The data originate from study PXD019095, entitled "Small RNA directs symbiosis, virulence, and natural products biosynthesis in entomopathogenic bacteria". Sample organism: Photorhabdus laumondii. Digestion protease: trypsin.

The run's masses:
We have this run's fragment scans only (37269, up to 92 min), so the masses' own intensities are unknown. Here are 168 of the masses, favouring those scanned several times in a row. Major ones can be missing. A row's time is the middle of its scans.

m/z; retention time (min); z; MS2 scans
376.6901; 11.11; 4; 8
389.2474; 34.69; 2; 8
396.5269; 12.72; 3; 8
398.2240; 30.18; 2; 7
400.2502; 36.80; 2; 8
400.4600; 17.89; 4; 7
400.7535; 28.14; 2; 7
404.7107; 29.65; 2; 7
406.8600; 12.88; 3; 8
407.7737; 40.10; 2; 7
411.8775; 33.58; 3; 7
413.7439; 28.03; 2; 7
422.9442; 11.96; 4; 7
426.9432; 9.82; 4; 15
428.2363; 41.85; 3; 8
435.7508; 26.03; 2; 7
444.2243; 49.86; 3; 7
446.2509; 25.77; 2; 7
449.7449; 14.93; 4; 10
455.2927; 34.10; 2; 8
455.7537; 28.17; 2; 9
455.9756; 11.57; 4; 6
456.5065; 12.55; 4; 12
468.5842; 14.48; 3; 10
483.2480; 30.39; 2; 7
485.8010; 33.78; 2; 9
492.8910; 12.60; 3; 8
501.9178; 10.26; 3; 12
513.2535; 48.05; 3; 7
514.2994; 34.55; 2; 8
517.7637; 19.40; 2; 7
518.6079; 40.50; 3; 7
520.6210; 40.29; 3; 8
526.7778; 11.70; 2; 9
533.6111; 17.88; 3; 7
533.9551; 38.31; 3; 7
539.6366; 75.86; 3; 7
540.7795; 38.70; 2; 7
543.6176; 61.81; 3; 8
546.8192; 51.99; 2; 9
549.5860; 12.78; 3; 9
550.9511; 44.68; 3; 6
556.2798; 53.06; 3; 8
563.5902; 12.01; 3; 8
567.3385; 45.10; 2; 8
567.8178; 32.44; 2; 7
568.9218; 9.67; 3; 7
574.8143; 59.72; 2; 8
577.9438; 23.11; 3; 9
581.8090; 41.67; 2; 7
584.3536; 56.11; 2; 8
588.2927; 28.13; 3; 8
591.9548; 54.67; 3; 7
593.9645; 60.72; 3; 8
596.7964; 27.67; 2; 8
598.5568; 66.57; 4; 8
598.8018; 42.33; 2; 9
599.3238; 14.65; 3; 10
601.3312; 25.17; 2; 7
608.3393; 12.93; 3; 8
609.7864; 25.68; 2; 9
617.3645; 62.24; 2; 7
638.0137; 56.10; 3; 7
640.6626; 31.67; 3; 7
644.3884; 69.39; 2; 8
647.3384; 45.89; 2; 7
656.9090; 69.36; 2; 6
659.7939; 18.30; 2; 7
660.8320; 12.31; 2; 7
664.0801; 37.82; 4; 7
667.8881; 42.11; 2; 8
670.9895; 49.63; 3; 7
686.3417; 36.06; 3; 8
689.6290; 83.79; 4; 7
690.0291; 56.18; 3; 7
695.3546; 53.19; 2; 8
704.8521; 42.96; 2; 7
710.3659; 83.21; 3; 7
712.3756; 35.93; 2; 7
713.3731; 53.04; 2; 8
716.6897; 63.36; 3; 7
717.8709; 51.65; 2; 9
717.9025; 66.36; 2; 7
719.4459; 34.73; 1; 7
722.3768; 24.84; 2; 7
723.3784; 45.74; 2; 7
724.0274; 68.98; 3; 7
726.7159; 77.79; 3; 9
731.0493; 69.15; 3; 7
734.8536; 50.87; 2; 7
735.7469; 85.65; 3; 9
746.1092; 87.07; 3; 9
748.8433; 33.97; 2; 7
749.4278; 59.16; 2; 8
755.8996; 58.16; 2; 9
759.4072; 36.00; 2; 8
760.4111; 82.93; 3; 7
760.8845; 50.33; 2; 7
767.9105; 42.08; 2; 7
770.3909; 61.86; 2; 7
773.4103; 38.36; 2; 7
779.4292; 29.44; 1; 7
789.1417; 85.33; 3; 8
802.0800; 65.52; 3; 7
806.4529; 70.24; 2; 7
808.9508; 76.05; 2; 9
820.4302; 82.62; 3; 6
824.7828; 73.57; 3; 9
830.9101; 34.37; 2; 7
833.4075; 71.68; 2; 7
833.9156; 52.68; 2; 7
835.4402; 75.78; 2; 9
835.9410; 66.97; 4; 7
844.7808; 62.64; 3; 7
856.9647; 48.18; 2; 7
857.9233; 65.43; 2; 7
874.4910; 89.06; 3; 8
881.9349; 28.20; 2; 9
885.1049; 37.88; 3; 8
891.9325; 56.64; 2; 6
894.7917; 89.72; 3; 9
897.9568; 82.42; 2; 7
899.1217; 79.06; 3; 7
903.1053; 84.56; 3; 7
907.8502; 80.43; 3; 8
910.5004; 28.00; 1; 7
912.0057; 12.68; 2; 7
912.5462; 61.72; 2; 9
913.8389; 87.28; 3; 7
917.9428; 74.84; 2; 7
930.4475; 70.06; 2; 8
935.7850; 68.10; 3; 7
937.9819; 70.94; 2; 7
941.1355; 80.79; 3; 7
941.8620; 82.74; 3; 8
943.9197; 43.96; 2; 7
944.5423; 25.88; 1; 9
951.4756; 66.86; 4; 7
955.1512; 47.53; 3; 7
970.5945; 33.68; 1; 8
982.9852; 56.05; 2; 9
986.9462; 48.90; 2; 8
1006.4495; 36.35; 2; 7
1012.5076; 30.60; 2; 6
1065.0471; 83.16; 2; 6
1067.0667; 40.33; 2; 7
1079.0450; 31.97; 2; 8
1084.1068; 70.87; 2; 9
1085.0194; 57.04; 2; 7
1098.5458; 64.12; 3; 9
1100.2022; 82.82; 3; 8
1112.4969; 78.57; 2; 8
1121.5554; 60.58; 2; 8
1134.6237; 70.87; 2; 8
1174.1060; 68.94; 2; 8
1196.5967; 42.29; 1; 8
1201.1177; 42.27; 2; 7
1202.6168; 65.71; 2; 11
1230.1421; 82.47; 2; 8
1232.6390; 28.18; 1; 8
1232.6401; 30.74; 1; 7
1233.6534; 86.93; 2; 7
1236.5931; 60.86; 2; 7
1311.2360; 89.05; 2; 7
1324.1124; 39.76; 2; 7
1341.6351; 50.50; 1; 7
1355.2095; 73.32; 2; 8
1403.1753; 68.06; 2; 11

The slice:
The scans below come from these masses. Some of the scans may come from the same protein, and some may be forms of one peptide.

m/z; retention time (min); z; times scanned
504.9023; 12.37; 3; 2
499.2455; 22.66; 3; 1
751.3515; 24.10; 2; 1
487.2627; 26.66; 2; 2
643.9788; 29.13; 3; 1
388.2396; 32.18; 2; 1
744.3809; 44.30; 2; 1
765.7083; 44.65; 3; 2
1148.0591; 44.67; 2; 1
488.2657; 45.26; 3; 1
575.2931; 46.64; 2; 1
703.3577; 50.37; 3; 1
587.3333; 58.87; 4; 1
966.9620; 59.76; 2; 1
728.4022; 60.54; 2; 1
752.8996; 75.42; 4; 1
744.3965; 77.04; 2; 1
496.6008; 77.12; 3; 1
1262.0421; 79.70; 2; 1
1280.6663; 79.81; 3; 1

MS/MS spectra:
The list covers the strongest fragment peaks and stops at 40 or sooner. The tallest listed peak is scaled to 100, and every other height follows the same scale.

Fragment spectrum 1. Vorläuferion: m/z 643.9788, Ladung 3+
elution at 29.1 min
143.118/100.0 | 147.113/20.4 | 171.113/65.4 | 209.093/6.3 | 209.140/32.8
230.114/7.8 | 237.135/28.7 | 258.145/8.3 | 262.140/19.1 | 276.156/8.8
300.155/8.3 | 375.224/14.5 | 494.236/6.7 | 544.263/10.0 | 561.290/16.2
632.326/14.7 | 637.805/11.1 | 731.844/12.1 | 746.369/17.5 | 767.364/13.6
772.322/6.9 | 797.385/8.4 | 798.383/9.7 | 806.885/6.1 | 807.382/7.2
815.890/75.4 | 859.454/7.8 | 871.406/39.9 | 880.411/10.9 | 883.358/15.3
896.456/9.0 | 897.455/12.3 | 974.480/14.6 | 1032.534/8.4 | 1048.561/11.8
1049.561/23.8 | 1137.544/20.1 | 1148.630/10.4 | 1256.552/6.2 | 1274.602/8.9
Ranking:
1. AVEPASTHYDINAGELDK | 0.99
Peak identities:
147.11  y1
262.14  y2
375.22  y3
561.29  y5
632.33  y6
746.37  y7
859.45  y8
974.48  y9
1137.54  y10
1274.60  y11
637.81  y11^2
731.84  y13^2
767.36  y14^2
815.89  y15^2
880.41  y16^2
171.11  b2
300.16  b3
544.26  y5-17
806.89  y15-18^2
807.38  y15-17^2
871.41  y16-18^2
143.12  a2
494.24  PASTH internal

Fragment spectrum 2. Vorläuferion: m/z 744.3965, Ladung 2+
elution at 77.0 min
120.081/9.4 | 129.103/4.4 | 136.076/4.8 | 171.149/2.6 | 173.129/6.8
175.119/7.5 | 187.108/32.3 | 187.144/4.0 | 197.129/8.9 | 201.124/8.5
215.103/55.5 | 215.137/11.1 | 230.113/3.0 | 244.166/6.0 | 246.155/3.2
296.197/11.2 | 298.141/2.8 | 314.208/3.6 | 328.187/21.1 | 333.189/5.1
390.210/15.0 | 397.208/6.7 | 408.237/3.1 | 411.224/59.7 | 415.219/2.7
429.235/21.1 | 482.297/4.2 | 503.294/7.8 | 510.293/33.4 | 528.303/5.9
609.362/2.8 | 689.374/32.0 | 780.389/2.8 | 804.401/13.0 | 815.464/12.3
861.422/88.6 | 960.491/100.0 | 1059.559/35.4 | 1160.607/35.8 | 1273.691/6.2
Ranking:
1. DVLTVVGDWLGSAR | 0.99
Peak identities:
175.12  y1
246.16  y2
333.19  y3
390.21  y4
503.29  y5
689.37  y6
804.40  y7
861.42  y8
960.49  y9
1059.56  y10
1160.61  y11
1273.69  y12
215.10  b2
328.19  b3
429.24  b4
528.30  b5
411.22  b4-18
510.29  b5-18
609.36  b6-18
187.11  a2
173.13  TV-28 internal
187.14  LT-28 internal
197.13  LT-18 internal
201.12  TV internal
215.14  LT internal
296.20  VLT-18 internal
314.21  VLT internal

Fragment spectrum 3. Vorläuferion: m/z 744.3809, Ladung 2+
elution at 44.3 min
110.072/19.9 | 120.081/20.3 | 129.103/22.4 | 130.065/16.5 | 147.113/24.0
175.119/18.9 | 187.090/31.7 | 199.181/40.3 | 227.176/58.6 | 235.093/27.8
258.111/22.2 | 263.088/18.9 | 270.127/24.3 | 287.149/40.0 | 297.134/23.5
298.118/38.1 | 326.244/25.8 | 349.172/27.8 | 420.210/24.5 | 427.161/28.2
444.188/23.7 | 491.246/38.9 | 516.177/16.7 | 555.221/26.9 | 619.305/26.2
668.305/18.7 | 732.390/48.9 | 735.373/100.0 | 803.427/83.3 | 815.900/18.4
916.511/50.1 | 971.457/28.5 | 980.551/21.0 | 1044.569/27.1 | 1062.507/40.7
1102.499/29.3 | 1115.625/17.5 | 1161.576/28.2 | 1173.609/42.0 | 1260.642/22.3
Ranking:
1. QWEQLALQAASDK | 0.99
Peak identities:
147.11  y1
349.17  y3
420.21  y4
491.25  y5
619.31  y6
732.39  y7
803.43  y8
916.51  y9
1044.57  y10
1173.61  y11
444.19  b3
129.10  y1-18
297.13  b2-18
298.12  b2-17
427.16  b3-17
555.22  b4-17
668.31  b5-17
287.15  a2
735.37  prec-18^2
258.11  EQ internal

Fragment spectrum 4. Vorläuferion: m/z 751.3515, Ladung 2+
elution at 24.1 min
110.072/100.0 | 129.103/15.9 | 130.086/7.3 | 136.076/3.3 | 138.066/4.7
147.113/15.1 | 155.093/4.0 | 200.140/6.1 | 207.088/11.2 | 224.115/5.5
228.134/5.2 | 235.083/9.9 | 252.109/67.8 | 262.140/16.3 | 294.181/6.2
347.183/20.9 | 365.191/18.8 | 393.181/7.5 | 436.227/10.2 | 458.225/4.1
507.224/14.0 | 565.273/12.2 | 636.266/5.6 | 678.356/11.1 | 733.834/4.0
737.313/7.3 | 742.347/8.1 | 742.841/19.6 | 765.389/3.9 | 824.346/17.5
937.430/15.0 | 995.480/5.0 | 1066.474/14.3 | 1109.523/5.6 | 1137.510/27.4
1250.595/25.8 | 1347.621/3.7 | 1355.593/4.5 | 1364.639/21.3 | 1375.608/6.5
Ranking:
1. HNLAELSTENMDK | 0.99
Peak identities:
147.11  y1
262.14  y2
393.18  y3
507.22  y4
636.27  y5
737.31  y6
824.35  y7
937.43  y8
1066.47  y9
1137.51  y10
1250.60  y11
1364.64  y12
252.11  b2
365.19  b3
436.23  b4
565.27  b5
678.36  b6
765.39  b7
995.48  b9
1109.52  b10
1355.59  b12
129.10  y1-18
130.09  y1-17
1347.62  y12-17
235.08  b2-17
347.18  b3-18
224.12  a2
742.35  prec-18^2
742.84  prec-17^2
200.14  NL-28 internal
228.13  NL internal
110.07  immonium H

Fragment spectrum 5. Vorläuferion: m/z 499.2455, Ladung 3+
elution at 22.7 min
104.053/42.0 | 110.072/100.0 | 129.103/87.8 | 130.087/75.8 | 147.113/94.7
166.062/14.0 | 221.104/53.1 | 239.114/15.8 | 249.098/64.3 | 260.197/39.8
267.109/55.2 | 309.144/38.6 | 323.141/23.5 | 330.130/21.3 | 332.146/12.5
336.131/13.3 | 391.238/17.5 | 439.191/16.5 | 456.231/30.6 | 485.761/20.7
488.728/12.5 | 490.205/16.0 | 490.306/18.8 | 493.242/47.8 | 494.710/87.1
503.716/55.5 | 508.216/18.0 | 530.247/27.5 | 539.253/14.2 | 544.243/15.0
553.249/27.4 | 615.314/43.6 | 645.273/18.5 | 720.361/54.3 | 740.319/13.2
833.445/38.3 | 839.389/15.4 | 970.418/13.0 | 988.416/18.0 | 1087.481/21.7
Ranking:
1. EHSATHIDDVMLK | 0.99
Peak identities:
147.11  y1
260.20  y2
391.24  y3
490.31  y4
720.36  y6
833.45  y7
485.76  y8^2
615.31  y11^2
456.23  y12^3
267.11  b2
332.15  b6^2
503.72  b9^2
553.25  b10^2
129.10  y1-18
130.09  y1-17
249.10  b2-18
336.13  b3-18
508.22  b5-18
645.27  b6-18
323.14  b6-18^2
988.42  b9-18
494.71  b9-18^2
1087.48  b10-18
544.24  b10-18^2
239.11  a2
493.24  prec-18^3
330.13  DDV internal
104.05  immonium M
110.07  immonium H

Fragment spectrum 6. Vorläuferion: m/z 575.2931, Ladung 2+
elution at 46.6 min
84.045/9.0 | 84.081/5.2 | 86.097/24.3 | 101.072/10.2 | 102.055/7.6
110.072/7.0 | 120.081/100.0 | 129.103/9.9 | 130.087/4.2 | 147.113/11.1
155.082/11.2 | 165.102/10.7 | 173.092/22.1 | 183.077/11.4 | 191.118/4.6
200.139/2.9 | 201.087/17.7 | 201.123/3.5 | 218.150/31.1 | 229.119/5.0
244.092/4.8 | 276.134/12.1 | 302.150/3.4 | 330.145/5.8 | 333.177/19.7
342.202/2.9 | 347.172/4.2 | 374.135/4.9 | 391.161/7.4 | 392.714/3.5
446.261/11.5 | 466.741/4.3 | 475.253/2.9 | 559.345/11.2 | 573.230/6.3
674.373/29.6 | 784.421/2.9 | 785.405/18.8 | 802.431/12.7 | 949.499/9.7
Ranking:
1. EAFQDLLDAK | 0.99
Peak identities:
147.11  y1
218.15  y2
333.18  y3
446.26  y4
559.35  y5
674.37  y6
802.43  y7
949.50  y8
475.25  y8^2
201.09  b2
129.10  y1-18
130.09  y1-17
200.14  y2-18
201.12  y2-17
784.42  y7-18
785.41  y7-17
392.71  y7-18^2
466.74  y8-17^2
183.08  b2-18
330.15  b3-18
573.23  b5-18
102.06  a1
173.09  a2
229.12  DL internal
244.09  QD internal
276.13  FQ internal
342.20  DLL internal
347.17  AFQ internal
391.16  FQD internal
84.05  immonium E-18
84.08  immonium K-17
86.10  immonium L/I
101.07  immonium Q
120.08  immonium F

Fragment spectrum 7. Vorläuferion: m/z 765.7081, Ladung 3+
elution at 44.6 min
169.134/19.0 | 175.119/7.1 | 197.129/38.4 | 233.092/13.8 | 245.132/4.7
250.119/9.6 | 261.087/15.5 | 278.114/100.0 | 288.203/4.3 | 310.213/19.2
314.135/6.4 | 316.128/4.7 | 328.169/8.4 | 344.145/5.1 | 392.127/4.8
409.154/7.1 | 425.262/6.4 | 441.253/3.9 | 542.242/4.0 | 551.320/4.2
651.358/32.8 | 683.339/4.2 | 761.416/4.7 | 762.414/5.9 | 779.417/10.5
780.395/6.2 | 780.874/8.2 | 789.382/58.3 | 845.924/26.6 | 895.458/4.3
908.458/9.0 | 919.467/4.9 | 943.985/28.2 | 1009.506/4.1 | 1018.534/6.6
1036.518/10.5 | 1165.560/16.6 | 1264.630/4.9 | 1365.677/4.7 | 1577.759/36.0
Ranking:
1. YNMPVLPDTVEQEQPEHLR | 0.99
Peak identities:
175.12  y1
288.20  y2
425.26  y3
651.36  y5
779.42  y6
908.46  y7
1036.52  y8
1165.56  y9
1264.63  y10
1365.68  y11
683.34  y11^2
1577.76  y13
789.38  y13^2
845.92  y14^2
895.46  y15^2
943.99  y16^2
1009.51  y17^2
278.11  b2
409.15  b3
780.87  y13-17^2
261.09  b2-17
392.13  b3-17
250.12  a2
169.13  PV-28 internal
197.13  PV internal
310.21  PVL internal
314.14  PDT internal
328.17  MPV internal
441.25  MPVL internal
542.24  PDTVE internal

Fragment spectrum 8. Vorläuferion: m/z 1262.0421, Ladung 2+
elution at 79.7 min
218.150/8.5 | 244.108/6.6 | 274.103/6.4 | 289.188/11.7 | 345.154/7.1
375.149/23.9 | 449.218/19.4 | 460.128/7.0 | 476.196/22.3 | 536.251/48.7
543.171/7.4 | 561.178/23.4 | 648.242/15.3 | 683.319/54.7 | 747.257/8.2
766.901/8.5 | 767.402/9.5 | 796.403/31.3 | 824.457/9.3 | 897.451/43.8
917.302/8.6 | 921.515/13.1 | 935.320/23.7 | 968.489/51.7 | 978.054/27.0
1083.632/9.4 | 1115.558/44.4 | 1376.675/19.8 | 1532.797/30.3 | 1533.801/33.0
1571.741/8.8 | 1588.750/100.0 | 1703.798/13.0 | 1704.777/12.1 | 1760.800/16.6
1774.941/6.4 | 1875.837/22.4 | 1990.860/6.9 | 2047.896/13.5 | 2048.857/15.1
Ranking: unknown

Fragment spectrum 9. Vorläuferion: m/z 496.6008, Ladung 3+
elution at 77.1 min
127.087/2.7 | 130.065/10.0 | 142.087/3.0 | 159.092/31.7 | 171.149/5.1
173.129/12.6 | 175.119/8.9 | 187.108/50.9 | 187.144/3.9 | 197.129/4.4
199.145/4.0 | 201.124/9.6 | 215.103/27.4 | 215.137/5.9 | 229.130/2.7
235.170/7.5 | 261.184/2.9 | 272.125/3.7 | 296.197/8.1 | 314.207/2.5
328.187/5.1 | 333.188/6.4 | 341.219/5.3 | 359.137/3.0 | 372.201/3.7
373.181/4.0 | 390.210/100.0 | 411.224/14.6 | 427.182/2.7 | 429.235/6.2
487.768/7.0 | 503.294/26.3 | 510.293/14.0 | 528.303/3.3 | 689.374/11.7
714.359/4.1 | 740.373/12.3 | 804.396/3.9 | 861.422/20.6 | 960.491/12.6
The same neutral mass as scan 2, at another charge and at about the same time. The peaks in common include scan 2's y1, y3, y4, y5, y6, y7, y8 and y9.
Ranking:
1. DVLTVVGDWLGSAR | 0.99
Peak identities:
175.12  y1
333.19  y3
390.21  y4
503.29  y5
689.37  y6
804.40  y7
861.42  y8
960.49  y9
215.10  b2
328.19  b3
429.24  b4
528.30  b5
229.13  y2-17
372.20  y4-18
373.18  y4-17
411.22  b4-18
510.29  b5-18
187.11  a2
171.15  VV-28 internal
173.13  TV-28 internal
187.14  LT-28 internal
197.13  LT-18 internal
199.15  VV internal
201.12  TV internal
215.14  LT internal
272.13  VGD internal
296.20  VLT-18 internal
314.21  VLT internal
359.14  GDW internal
159.09  immonium W

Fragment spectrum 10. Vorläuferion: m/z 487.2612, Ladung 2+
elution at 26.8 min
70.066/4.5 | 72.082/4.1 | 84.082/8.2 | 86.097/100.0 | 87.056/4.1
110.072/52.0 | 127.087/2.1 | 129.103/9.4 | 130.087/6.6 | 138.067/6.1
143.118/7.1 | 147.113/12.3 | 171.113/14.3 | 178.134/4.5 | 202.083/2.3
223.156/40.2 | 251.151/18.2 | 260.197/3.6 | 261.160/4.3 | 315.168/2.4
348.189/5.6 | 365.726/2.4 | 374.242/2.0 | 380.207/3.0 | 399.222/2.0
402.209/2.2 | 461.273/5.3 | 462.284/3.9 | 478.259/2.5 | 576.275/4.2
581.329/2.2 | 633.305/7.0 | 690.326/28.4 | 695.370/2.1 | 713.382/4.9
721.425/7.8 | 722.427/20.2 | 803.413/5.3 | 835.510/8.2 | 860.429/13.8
Ranking:
1. LGLGGPMGSGK | 0.99
Peak identities:
147.11  y1
348.19  y4
633.31  y7
690.33  y8
803.41  y9
402.21  y9^2
860.43  y10
171.11  b2
129.10  y1-18
130.09  y1-17
143.12  a2
478.26  prec-18^2
202.08  GSG internal
70.07  immonium P
84.08  immonium K-17
86.10  immonium L/I

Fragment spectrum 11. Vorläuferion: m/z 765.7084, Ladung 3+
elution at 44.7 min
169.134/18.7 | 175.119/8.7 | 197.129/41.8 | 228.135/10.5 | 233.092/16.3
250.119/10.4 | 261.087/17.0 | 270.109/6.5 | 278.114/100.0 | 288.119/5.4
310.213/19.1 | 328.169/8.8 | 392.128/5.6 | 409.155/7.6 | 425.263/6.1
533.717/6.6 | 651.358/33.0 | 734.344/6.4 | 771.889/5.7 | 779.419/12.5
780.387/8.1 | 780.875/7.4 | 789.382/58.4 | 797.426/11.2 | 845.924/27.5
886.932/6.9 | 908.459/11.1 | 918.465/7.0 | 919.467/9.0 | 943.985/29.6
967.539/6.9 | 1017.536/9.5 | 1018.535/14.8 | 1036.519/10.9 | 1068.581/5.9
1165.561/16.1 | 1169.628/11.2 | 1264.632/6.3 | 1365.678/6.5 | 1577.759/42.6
Same precursor as scan 7 and at about the same time. The peaks in common include scan 7's y8, y9, y10, y11, y13, y13^2, y14^2 and y16^2.
Ranking:
1. YNMPVLPDTVEQEQPEHLR | 0.99
Peak identities:
175.12  y1
425.26  y3
651.36  y5
779.42  y6
908.46  y7
1036.52  y8
1165.56  y9
1264.63  y10
1365.68  y11
1577.76  y13
789.38  y13^2
845.92  y14^2
943.99  y16^2
278.11  b2
409.16  b3
780.88  y13-17^2
261.09  b2-17
392.13  b3-17
250.12  a2
169.13  PV-28 internal
197.13  PV internal
310.21  PVL internal
328.17  MPV internal

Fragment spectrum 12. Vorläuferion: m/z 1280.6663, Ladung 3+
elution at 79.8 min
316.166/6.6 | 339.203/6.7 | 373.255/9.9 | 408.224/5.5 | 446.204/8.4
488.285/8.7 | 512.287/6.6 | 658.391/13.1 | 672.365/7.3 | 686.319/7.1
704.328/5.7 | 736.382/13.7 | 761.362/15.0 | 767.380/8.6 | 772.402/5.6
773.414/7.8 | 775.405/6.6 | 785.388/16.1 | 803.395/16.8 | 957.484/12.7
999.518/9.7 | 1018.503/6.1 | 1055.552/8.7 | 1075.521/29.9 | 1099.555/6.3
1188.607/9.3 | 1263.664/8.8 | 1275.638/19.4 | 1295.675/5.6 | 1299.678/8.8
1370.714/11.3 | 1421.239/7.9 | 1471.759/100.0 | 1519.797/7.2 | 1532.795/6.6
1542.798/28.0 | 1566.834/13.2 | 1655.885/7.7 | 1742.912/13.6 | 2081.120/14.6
Ranking:
1. STVLMDGVPVPFAPYGQPQLSLAPVSLGNMDAVDVVR | 0.90
Peak identities:
373.26  y3
488.29  y4
658.39  y6
773.41  y7
1018.50  y9
1075.52  y10
1188.61  y11
1275.64  y12
1471.76  y14
736.38  y14^2
1542.80  y15
1655.89  y16
1742.91  y17
2081.12  y20
1263.66  y24^2
1421.24  y27^2
704.33  b7
803.40  b8
999.52  b10
686.32  b7-18
785.39  b8-18
775.41  a8
316.17  PFA internal
339.20  PQL internal
446.20  PYGQ internal
512.29  PVPFA internal

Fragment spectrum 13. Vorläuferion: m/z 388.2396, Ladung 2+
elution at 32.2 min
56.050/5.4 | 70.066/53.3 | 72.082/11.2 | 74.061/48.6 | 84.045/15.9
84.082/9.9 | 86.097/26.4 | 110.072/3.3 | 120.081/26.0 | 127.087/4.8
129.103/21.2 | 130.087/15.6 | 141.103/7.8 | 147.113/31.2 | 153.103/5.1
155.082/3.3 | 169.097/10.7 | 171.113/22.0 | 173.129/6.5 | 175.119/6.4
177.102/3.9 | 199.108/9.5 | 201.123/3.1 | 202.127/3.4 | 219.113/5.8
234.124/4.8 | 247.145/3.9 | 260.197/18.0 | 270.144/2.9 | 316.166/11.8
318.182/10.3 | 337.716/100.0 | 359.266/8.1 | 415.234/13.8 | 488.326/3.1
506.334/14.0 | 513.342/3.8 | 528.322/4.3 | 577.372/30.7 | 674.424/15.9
Ranking:
1. TPAFVLK | 0.99
Peak identities:
147.11  y1
260.20  y2
359.27  y3
506.33  y4
577.37  y5
674.42  y6
337.72  y6^2
199.11  b2
270.14  b3
129.10  y1-18
130.09  y1-17
488.33  y4-18
74.06  a1
171.11  a2
141.10  PA-28 internal
169.10  PA internal
219.11  AF internal
247.15  FV internal
316.17  PAF internal
318.18  AFV internal
415.23  PAFV internal
528.32  PAFVL internal
70.07  immonium P
72.08  immonium V
84.08  immonium K-17
86.10  immonium L/I
120.08  immonium F

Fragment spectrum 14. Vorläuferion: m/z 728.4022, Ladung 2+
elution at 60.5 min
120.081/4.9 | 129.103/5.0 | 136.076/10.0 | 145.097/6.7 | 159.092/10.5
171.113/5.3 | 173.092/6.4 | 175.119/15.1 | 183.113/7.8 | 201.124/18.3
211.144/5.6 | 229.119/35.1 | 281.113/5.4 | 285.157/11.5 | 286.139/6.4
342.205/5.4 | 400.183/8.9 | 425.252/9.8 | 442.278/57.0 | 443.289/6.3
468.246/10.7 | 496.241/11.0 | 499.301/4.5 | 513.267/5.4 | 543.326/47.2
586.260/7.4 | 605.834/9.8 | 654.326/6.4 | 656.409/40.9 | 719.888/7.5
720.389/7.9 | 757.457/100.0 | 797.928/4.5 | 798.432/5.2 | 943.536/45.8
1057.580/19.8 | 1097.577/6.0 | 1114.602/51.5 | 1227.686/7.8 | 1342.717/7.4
Ranking:
1. IDIGNWTITPGIR | 0.99
Peak identities:
175.12  y1
442.28  y4
543.33  y5
656.41  y6
757.46  y7
943.54  y8
1057.58  y9
1114.60  y10
1227.69  y11
1342.72  y12
229.12  b2
342.21  b3
513.27  b5
425.25  y4-17
1097.58  y10-17
605.83  y11-17^2
496.24  b5-17
201.12  a2
719.89  prec-17^2
171.11  IG internal
285.16  IGN internal
286.14  DIG internal
400.18  DIGN internal
159.09  immonium W
720.39  prec-17^2 M+1

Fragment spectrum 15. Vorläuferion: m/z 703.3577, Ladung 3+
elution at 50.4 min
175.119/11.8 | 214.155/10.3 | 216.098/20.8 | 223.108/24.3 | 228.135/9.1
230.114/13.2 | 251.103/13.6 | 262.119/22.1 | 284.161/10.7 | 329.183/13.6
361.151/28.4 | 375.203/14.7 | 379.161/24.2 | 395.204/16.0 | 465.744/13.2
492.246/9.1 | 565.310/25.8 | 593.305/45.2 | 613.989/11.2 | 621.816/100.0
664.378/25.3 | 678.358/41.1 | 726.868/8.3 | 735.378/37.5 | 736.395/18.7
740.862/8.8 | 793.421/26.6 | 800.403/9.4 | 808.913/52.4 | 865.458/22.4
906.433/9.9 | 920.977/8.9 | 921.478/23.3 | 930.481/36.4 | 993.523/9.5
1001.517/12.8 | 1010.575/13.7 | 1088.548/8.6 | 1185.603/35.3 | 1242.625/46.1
Ranking:
1. YSQLFNLGPSAHEVGIGYR | 0.99
Peak identities:
175.12  y1
395.20  y3
565.31  y5
664.38  y6
793.42  y7
930.48  y8
465.74  y8^2
1001.52  y9
1088.55  y10
1185.60  y11
593.31  y11^2
1242.63  y12
621.82  y12^2
678.36  y13^2
735.38  y14^2
808.91  y15^2
865.46  y16^2
251.10  b2
379.16  b3
492.25  b4
726.87  y14-17^2
800.40  y15-17^2
920.98  y17-17^2
361.15  b3-18
906.43  b8-17
223.11  a2
216.10  SQ internal
228.14  NL internal
262.12  FN internal
329.18  SQL internal
375.20  LFN internal

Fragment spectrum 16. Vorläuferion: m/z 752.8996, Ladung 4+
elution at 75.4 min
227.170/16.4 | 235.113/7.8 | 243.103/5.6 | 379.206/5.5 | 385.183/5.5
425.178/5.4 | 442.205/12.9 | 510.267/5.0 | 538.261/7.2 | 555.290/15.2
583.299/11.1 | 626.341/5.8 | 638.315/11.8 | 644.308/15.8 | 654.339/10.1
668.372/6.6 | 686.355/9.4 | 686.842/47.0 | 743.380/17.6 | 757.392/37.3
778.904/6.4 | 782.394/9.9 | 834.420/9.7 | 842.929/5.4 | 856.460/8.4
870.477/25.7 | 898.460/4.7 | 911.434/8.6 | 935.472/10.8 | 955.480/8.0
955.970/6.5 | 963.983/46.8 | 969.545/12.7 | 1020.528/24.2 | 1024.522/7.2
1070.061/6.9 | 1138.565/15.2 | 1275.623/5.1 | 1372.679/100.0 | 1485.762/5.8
Ranking:
1. LLMGEAAALVLGGQQAIPHNLEQAGFGFR | 0.99
Peak identities:
379.21  y3
583.30  y5
654.34  y6
782.39  y7
911.43  y8
1024.52  y9
1138.57  y10
1275.62  y11
638.32  y11^2
1372.68  y12
686.84  y12^2
1485.76  y13
743.38  y13^2
778.90  y14^2
842.93  y15^2
935.47  y17^2
963.98  y18^2
1020.53  y19^2
1070.06  y20^2
686.36  b7
757.39  b8
870.48  b9
969.55  b10
834.42  y15-17^2
385.18  GQQA internal

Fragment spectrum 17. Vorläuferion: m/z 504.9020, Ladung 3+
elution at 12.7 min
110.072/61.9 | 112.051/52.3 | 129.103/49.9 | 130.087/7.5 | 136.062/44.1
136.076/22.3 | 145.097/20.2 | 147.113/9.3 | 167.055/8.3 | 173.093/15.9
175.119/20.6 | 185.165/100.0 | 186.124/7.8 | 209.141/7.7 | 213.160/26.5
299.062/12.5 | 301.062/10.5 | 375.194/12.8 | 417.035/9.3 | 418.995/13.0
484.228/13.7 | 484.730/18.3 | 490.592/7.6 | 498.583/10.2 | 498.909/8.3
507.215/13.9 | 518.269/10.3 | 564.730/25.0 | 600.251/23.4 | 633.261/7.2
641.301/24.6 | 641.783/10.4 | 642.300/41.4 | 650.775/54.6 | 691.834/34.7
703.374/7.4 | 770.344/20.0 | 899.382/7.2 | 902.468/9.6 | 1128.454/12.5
Ranking: none found

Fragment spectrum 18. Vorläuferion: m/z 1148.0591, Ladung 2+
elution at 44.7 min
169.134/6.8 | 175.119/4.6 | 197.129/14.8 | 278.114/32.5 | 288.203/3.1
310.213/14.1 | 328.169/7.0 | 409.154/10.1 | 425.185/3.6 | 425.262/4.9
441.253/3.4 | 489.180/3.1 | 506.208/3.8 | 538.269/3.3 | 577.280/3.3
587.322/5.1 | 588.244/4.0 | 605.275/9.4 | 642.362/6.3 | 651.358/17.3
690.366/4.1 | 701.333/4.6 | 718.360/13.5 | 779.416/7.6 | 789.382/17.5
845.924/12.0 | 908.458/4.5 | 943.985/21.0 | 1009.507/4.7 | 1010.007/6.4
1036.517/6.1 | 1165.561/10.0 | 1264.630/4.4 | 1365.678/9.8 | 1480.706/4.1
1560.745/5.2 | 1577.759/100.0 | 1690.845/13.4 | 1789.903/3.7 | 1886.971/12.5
The same neutral mass as scan 11, at another charge and at about the same time. Recurring here: that scan's y8, y9, y10, y11, y13, y13^2, y14^2 and y16^2.
Ranking:
1. YNMPVLPDTVEQEQPEHLR | 0.99
Peak identities:
175.12  y1
288.20  y2
425.26  y3
651.36  y5
779.42  y6
908.46  y7
1036.52  y8
1165.56  y9
1264.63  y10
1365.68  y11
1480.71  y12
1577.76  y13
789.38  y13^2
1690.85  y14
845.92  y14^2
1789.90  y15
1886.97  y16
943.99  y16^2
1009.51  y17^2
278.11  b2
409.15  b3
506.21  b4
605.28  b5
718.36  b6
489.18  b4-17
588.24  b5-17
701.33  b6-17
577.28  a5
690.37  a6
169.13  PV-28 internal
197.13  PV internal
310.21  PVL internal
328.17  MPV internal
441.25  MPVL internal
1010.01  y17^2 M+1

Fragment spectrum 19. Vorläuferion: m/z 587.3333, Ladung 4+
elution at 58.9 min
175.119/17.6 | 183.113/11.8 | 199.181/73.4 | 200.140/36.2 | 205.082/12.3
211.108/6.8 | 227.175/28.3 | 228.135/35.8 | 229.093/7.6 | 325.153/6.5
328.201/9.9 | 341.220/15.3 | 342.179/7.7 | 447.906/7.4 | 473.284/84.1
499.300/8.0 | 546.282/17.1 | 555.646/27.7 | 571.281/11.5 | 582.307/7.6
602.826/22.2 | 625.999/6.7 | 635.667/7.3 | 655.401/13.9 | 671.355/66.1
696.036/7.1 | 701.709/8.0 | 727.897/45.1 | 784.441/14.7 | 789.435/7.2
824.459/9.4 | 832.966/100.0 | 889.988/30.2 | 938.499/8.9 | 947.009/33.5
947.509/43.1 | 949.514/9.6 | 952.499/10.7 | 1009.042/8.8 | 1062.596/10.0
Ranking:
1. LLNLNNPLIHISSFDRPNIR | 0.99
Peak identities:
175.12  y1
499.30  y4
655.40  y5
328.20  y5^2
546.28  y9^2
602.83  y10^2
671.36  y11^2
447.91  y11^3
727.90  y12^2
784.44  y13^2
832.97  y14^2
555.65  y14^3
889.99  y15^2
947.01  y16^2
227.18  b2
341.22  b3
824.46  y14-17^2
938.50  y16-17^2
199.18  a2
200.14  LN-28 internal
228.14  LN internal
229.09  NN internal
342.18  NLN internal
947.51  y16^2 M+1

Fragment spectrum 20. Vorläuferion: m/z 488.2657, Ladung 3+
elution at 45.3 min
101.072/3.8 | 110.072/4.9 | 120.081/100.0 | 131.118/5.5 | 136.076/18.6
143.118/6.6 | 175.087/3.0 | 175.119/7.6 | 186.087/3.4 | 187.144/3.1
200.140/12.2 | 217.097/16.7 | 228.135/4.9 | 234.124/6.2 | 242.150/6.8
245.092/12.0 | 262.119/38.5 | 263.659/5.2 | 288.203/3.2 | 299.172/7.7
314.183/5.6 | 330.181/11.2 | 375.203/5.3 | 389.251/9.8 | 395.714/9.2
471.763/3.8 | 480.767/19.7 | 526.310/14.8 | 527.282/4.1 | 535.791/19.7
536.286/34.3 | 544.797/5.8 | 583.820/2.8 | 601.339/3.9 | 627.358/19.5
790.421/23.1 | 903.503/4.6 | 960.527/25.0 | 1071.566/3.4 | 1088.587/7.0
Ranking:
1. FNIQGLYTHTLR | 0.99
Peak identities:
175.12  y1
288.20  y2
389.25  y3
526.31  y4
263.66  y4^2
627.36  y5
314.18  y5^2
790.42  y6
395.71  y6^2
903.50  y7
960.53  y8
480.77  y8^2
1088.59  y9
544.80  y9^2
601.34  y10^2
262.12  b2
375.20  b3
471.76  y8-18^2
1071.57  y9-17
535.79  y9-18^2
536.29  y9-17^2
245.09  b2-17
234.12  a2
186.09  QG internal
200.14  NI-28 internal
228.14  NI internal
242.15  IQ internal
299.17  IQG internal
101.07  immonium Q
110.07  immonium H
120.08  immonium F
136.08  immonium Y

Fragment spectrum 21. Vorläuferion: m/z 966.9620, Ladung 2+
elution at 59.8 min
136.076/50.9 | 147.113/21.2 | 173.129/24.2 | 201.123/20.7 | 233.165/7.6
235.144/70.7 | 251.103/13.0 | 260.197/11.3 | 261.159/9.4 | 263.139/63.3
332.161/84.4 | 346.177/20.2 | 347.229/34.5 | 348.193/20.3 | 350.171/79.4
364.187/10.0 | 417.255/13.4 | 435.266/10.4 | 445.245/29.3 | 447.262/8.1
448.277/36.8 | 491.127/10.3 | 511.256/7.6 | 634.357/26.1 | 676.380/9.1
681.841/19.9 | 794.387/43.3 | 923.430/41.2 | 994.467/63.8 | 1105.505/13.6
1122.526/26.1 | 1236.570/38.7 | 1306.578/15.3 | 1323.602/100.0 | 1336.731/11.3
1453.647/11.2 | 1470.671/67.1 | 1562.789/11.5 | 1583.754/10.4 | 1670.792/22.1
Ranking:
1. VYSLFSNQAEC[Carbamidomethyl]WTSLK | 0.99
Peak identities:
147.11  y1
260.20  y2
347.23  y3
448.28  y4
634.36  y5
794.39  y6
923.43  y7
994.47  y8
1122.53  y9
1236.57  y10
1323.60  y11
1470.67  y12
1583.75  y13
1670.79  y14
263.14  b2
350.17  b3
1105.51  y9-17
1306.58  y11-17
1453.65  y12-17
332.16  b3-18
445.25  b4-18
235.14  a2
173.13  SL-28 internal
201.12  SL internal
233.17  LF-28 internal
251.10  YS internal
261.16  LF internal
346.18  YSL-18 internal
348.19  SLF internal
364.19  YSL internal
511.26  YSLF internal
136.08  immonium Y

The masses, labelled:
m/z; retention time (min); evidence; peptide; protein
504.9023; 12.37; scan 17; not assigned; -
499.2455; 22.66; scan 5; EHSATHIDDVMLK; TonB-dependent siderophore receptor (A0A6L9JKD7)
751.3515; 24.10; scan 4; HNLAELSTENMDK; DNA polymerase III subunit theta (A0A6L9JTW7)
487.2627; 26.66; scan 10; LGLGGPMGSGK; TIGR01777 family protein (A0A6L9JP61)
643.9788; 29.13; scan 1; AVEPASTHYDINAGELDK; TonB-dependent siderophore receptor (A0A6L9JKD7)
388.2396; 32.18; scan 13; TPAFVLK; TIGR01777 family protein (A0A6L9JP61)
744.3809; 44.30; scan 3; QWEQLALQAASDK; TIGR01777 family protein (A0A6L9JP61)
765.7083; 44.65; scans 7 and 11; YNMPVLPDTVEQEQPEHLR; DNA polymerase III subunit theta (A0A6L9JTW7)
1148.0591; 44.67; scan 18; YNMPVLPDTVEQEQPEHLR; DNA polymerase III subunit theta (A0A6L9JTW7)
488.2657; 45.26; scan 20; FNIQGLYTHTLR; TonB-dependent siderophore receptor (A0A6L9JKD7)
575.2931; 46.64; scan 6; EAFQDLLDAK; TIGR01777 family protein (A0A6L9JP61)
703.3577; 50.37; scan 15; YSQLFNLGPSAHEVGIGYR; TonB-dependent siderophore receptor (A0A6L9JKD7)
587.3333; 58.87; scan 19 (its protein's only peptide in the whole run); LLNLNNPLIHISSFDRPNIR; recQ (rests on one peptide)
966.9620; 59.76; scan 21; VYSLFSNQAEC[Carbamidomethyl]WTSLK; TIGR01777 family protein (A0A6L9JP61)
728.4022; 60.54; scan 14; IDIGNWTITPGIR; TonB-dependent siderophore receptor (A0A6L9JKD7)
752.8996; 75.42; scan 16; LLMGEAAALVLGGQQAIPHNLEQAGFGFR; TIGR01777 family protein (A0A6L9JP61)
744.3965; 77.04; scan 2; DVLTVVGDWLGSAR; TonB-dependent siderophore receptor (A0A6L9JKD7)
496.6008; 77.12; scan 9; DVLTVVGDWLGSAR; TonB-dependent siderophore receptor (A0A6L9JKD7)
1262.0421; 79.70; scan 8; not assigned; -
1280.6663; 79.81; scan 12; STVLMDGVPVPFAPYGQPQLSLAPVSLGNMDAVDVVR; TonB-dependent siderophore receptor (A0A6L9JKD7)

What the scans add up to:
- Scans 1, 2, 5, 9, 12, 14, 15 and 20: 7 peptides of TonB-dependent siderophore receptor (GPY51_10465, A0A6L9JKD7). These scans cover residues 40-57, 125-138, 205-241, 319-331, 399-410, 436-454 and 500-512 of its 786 residues.
- Scans 3, 6, 10, 13, 16 and 21: 6 peptides of TIGR01777 family protein (GPY51_20445, A0A6L9JP61). These scans cover residues 37-52, 143-155, 183-193, 250-285 and 291-300 of its 304 residues.
- Scans 4, 7, 11 and 18: 2 peptides of DNA polymerase III subunit theta (GPY51_20505, A0A6L9JTW7). These scans cover residues 3-15 and 31-49 of its 76 residues.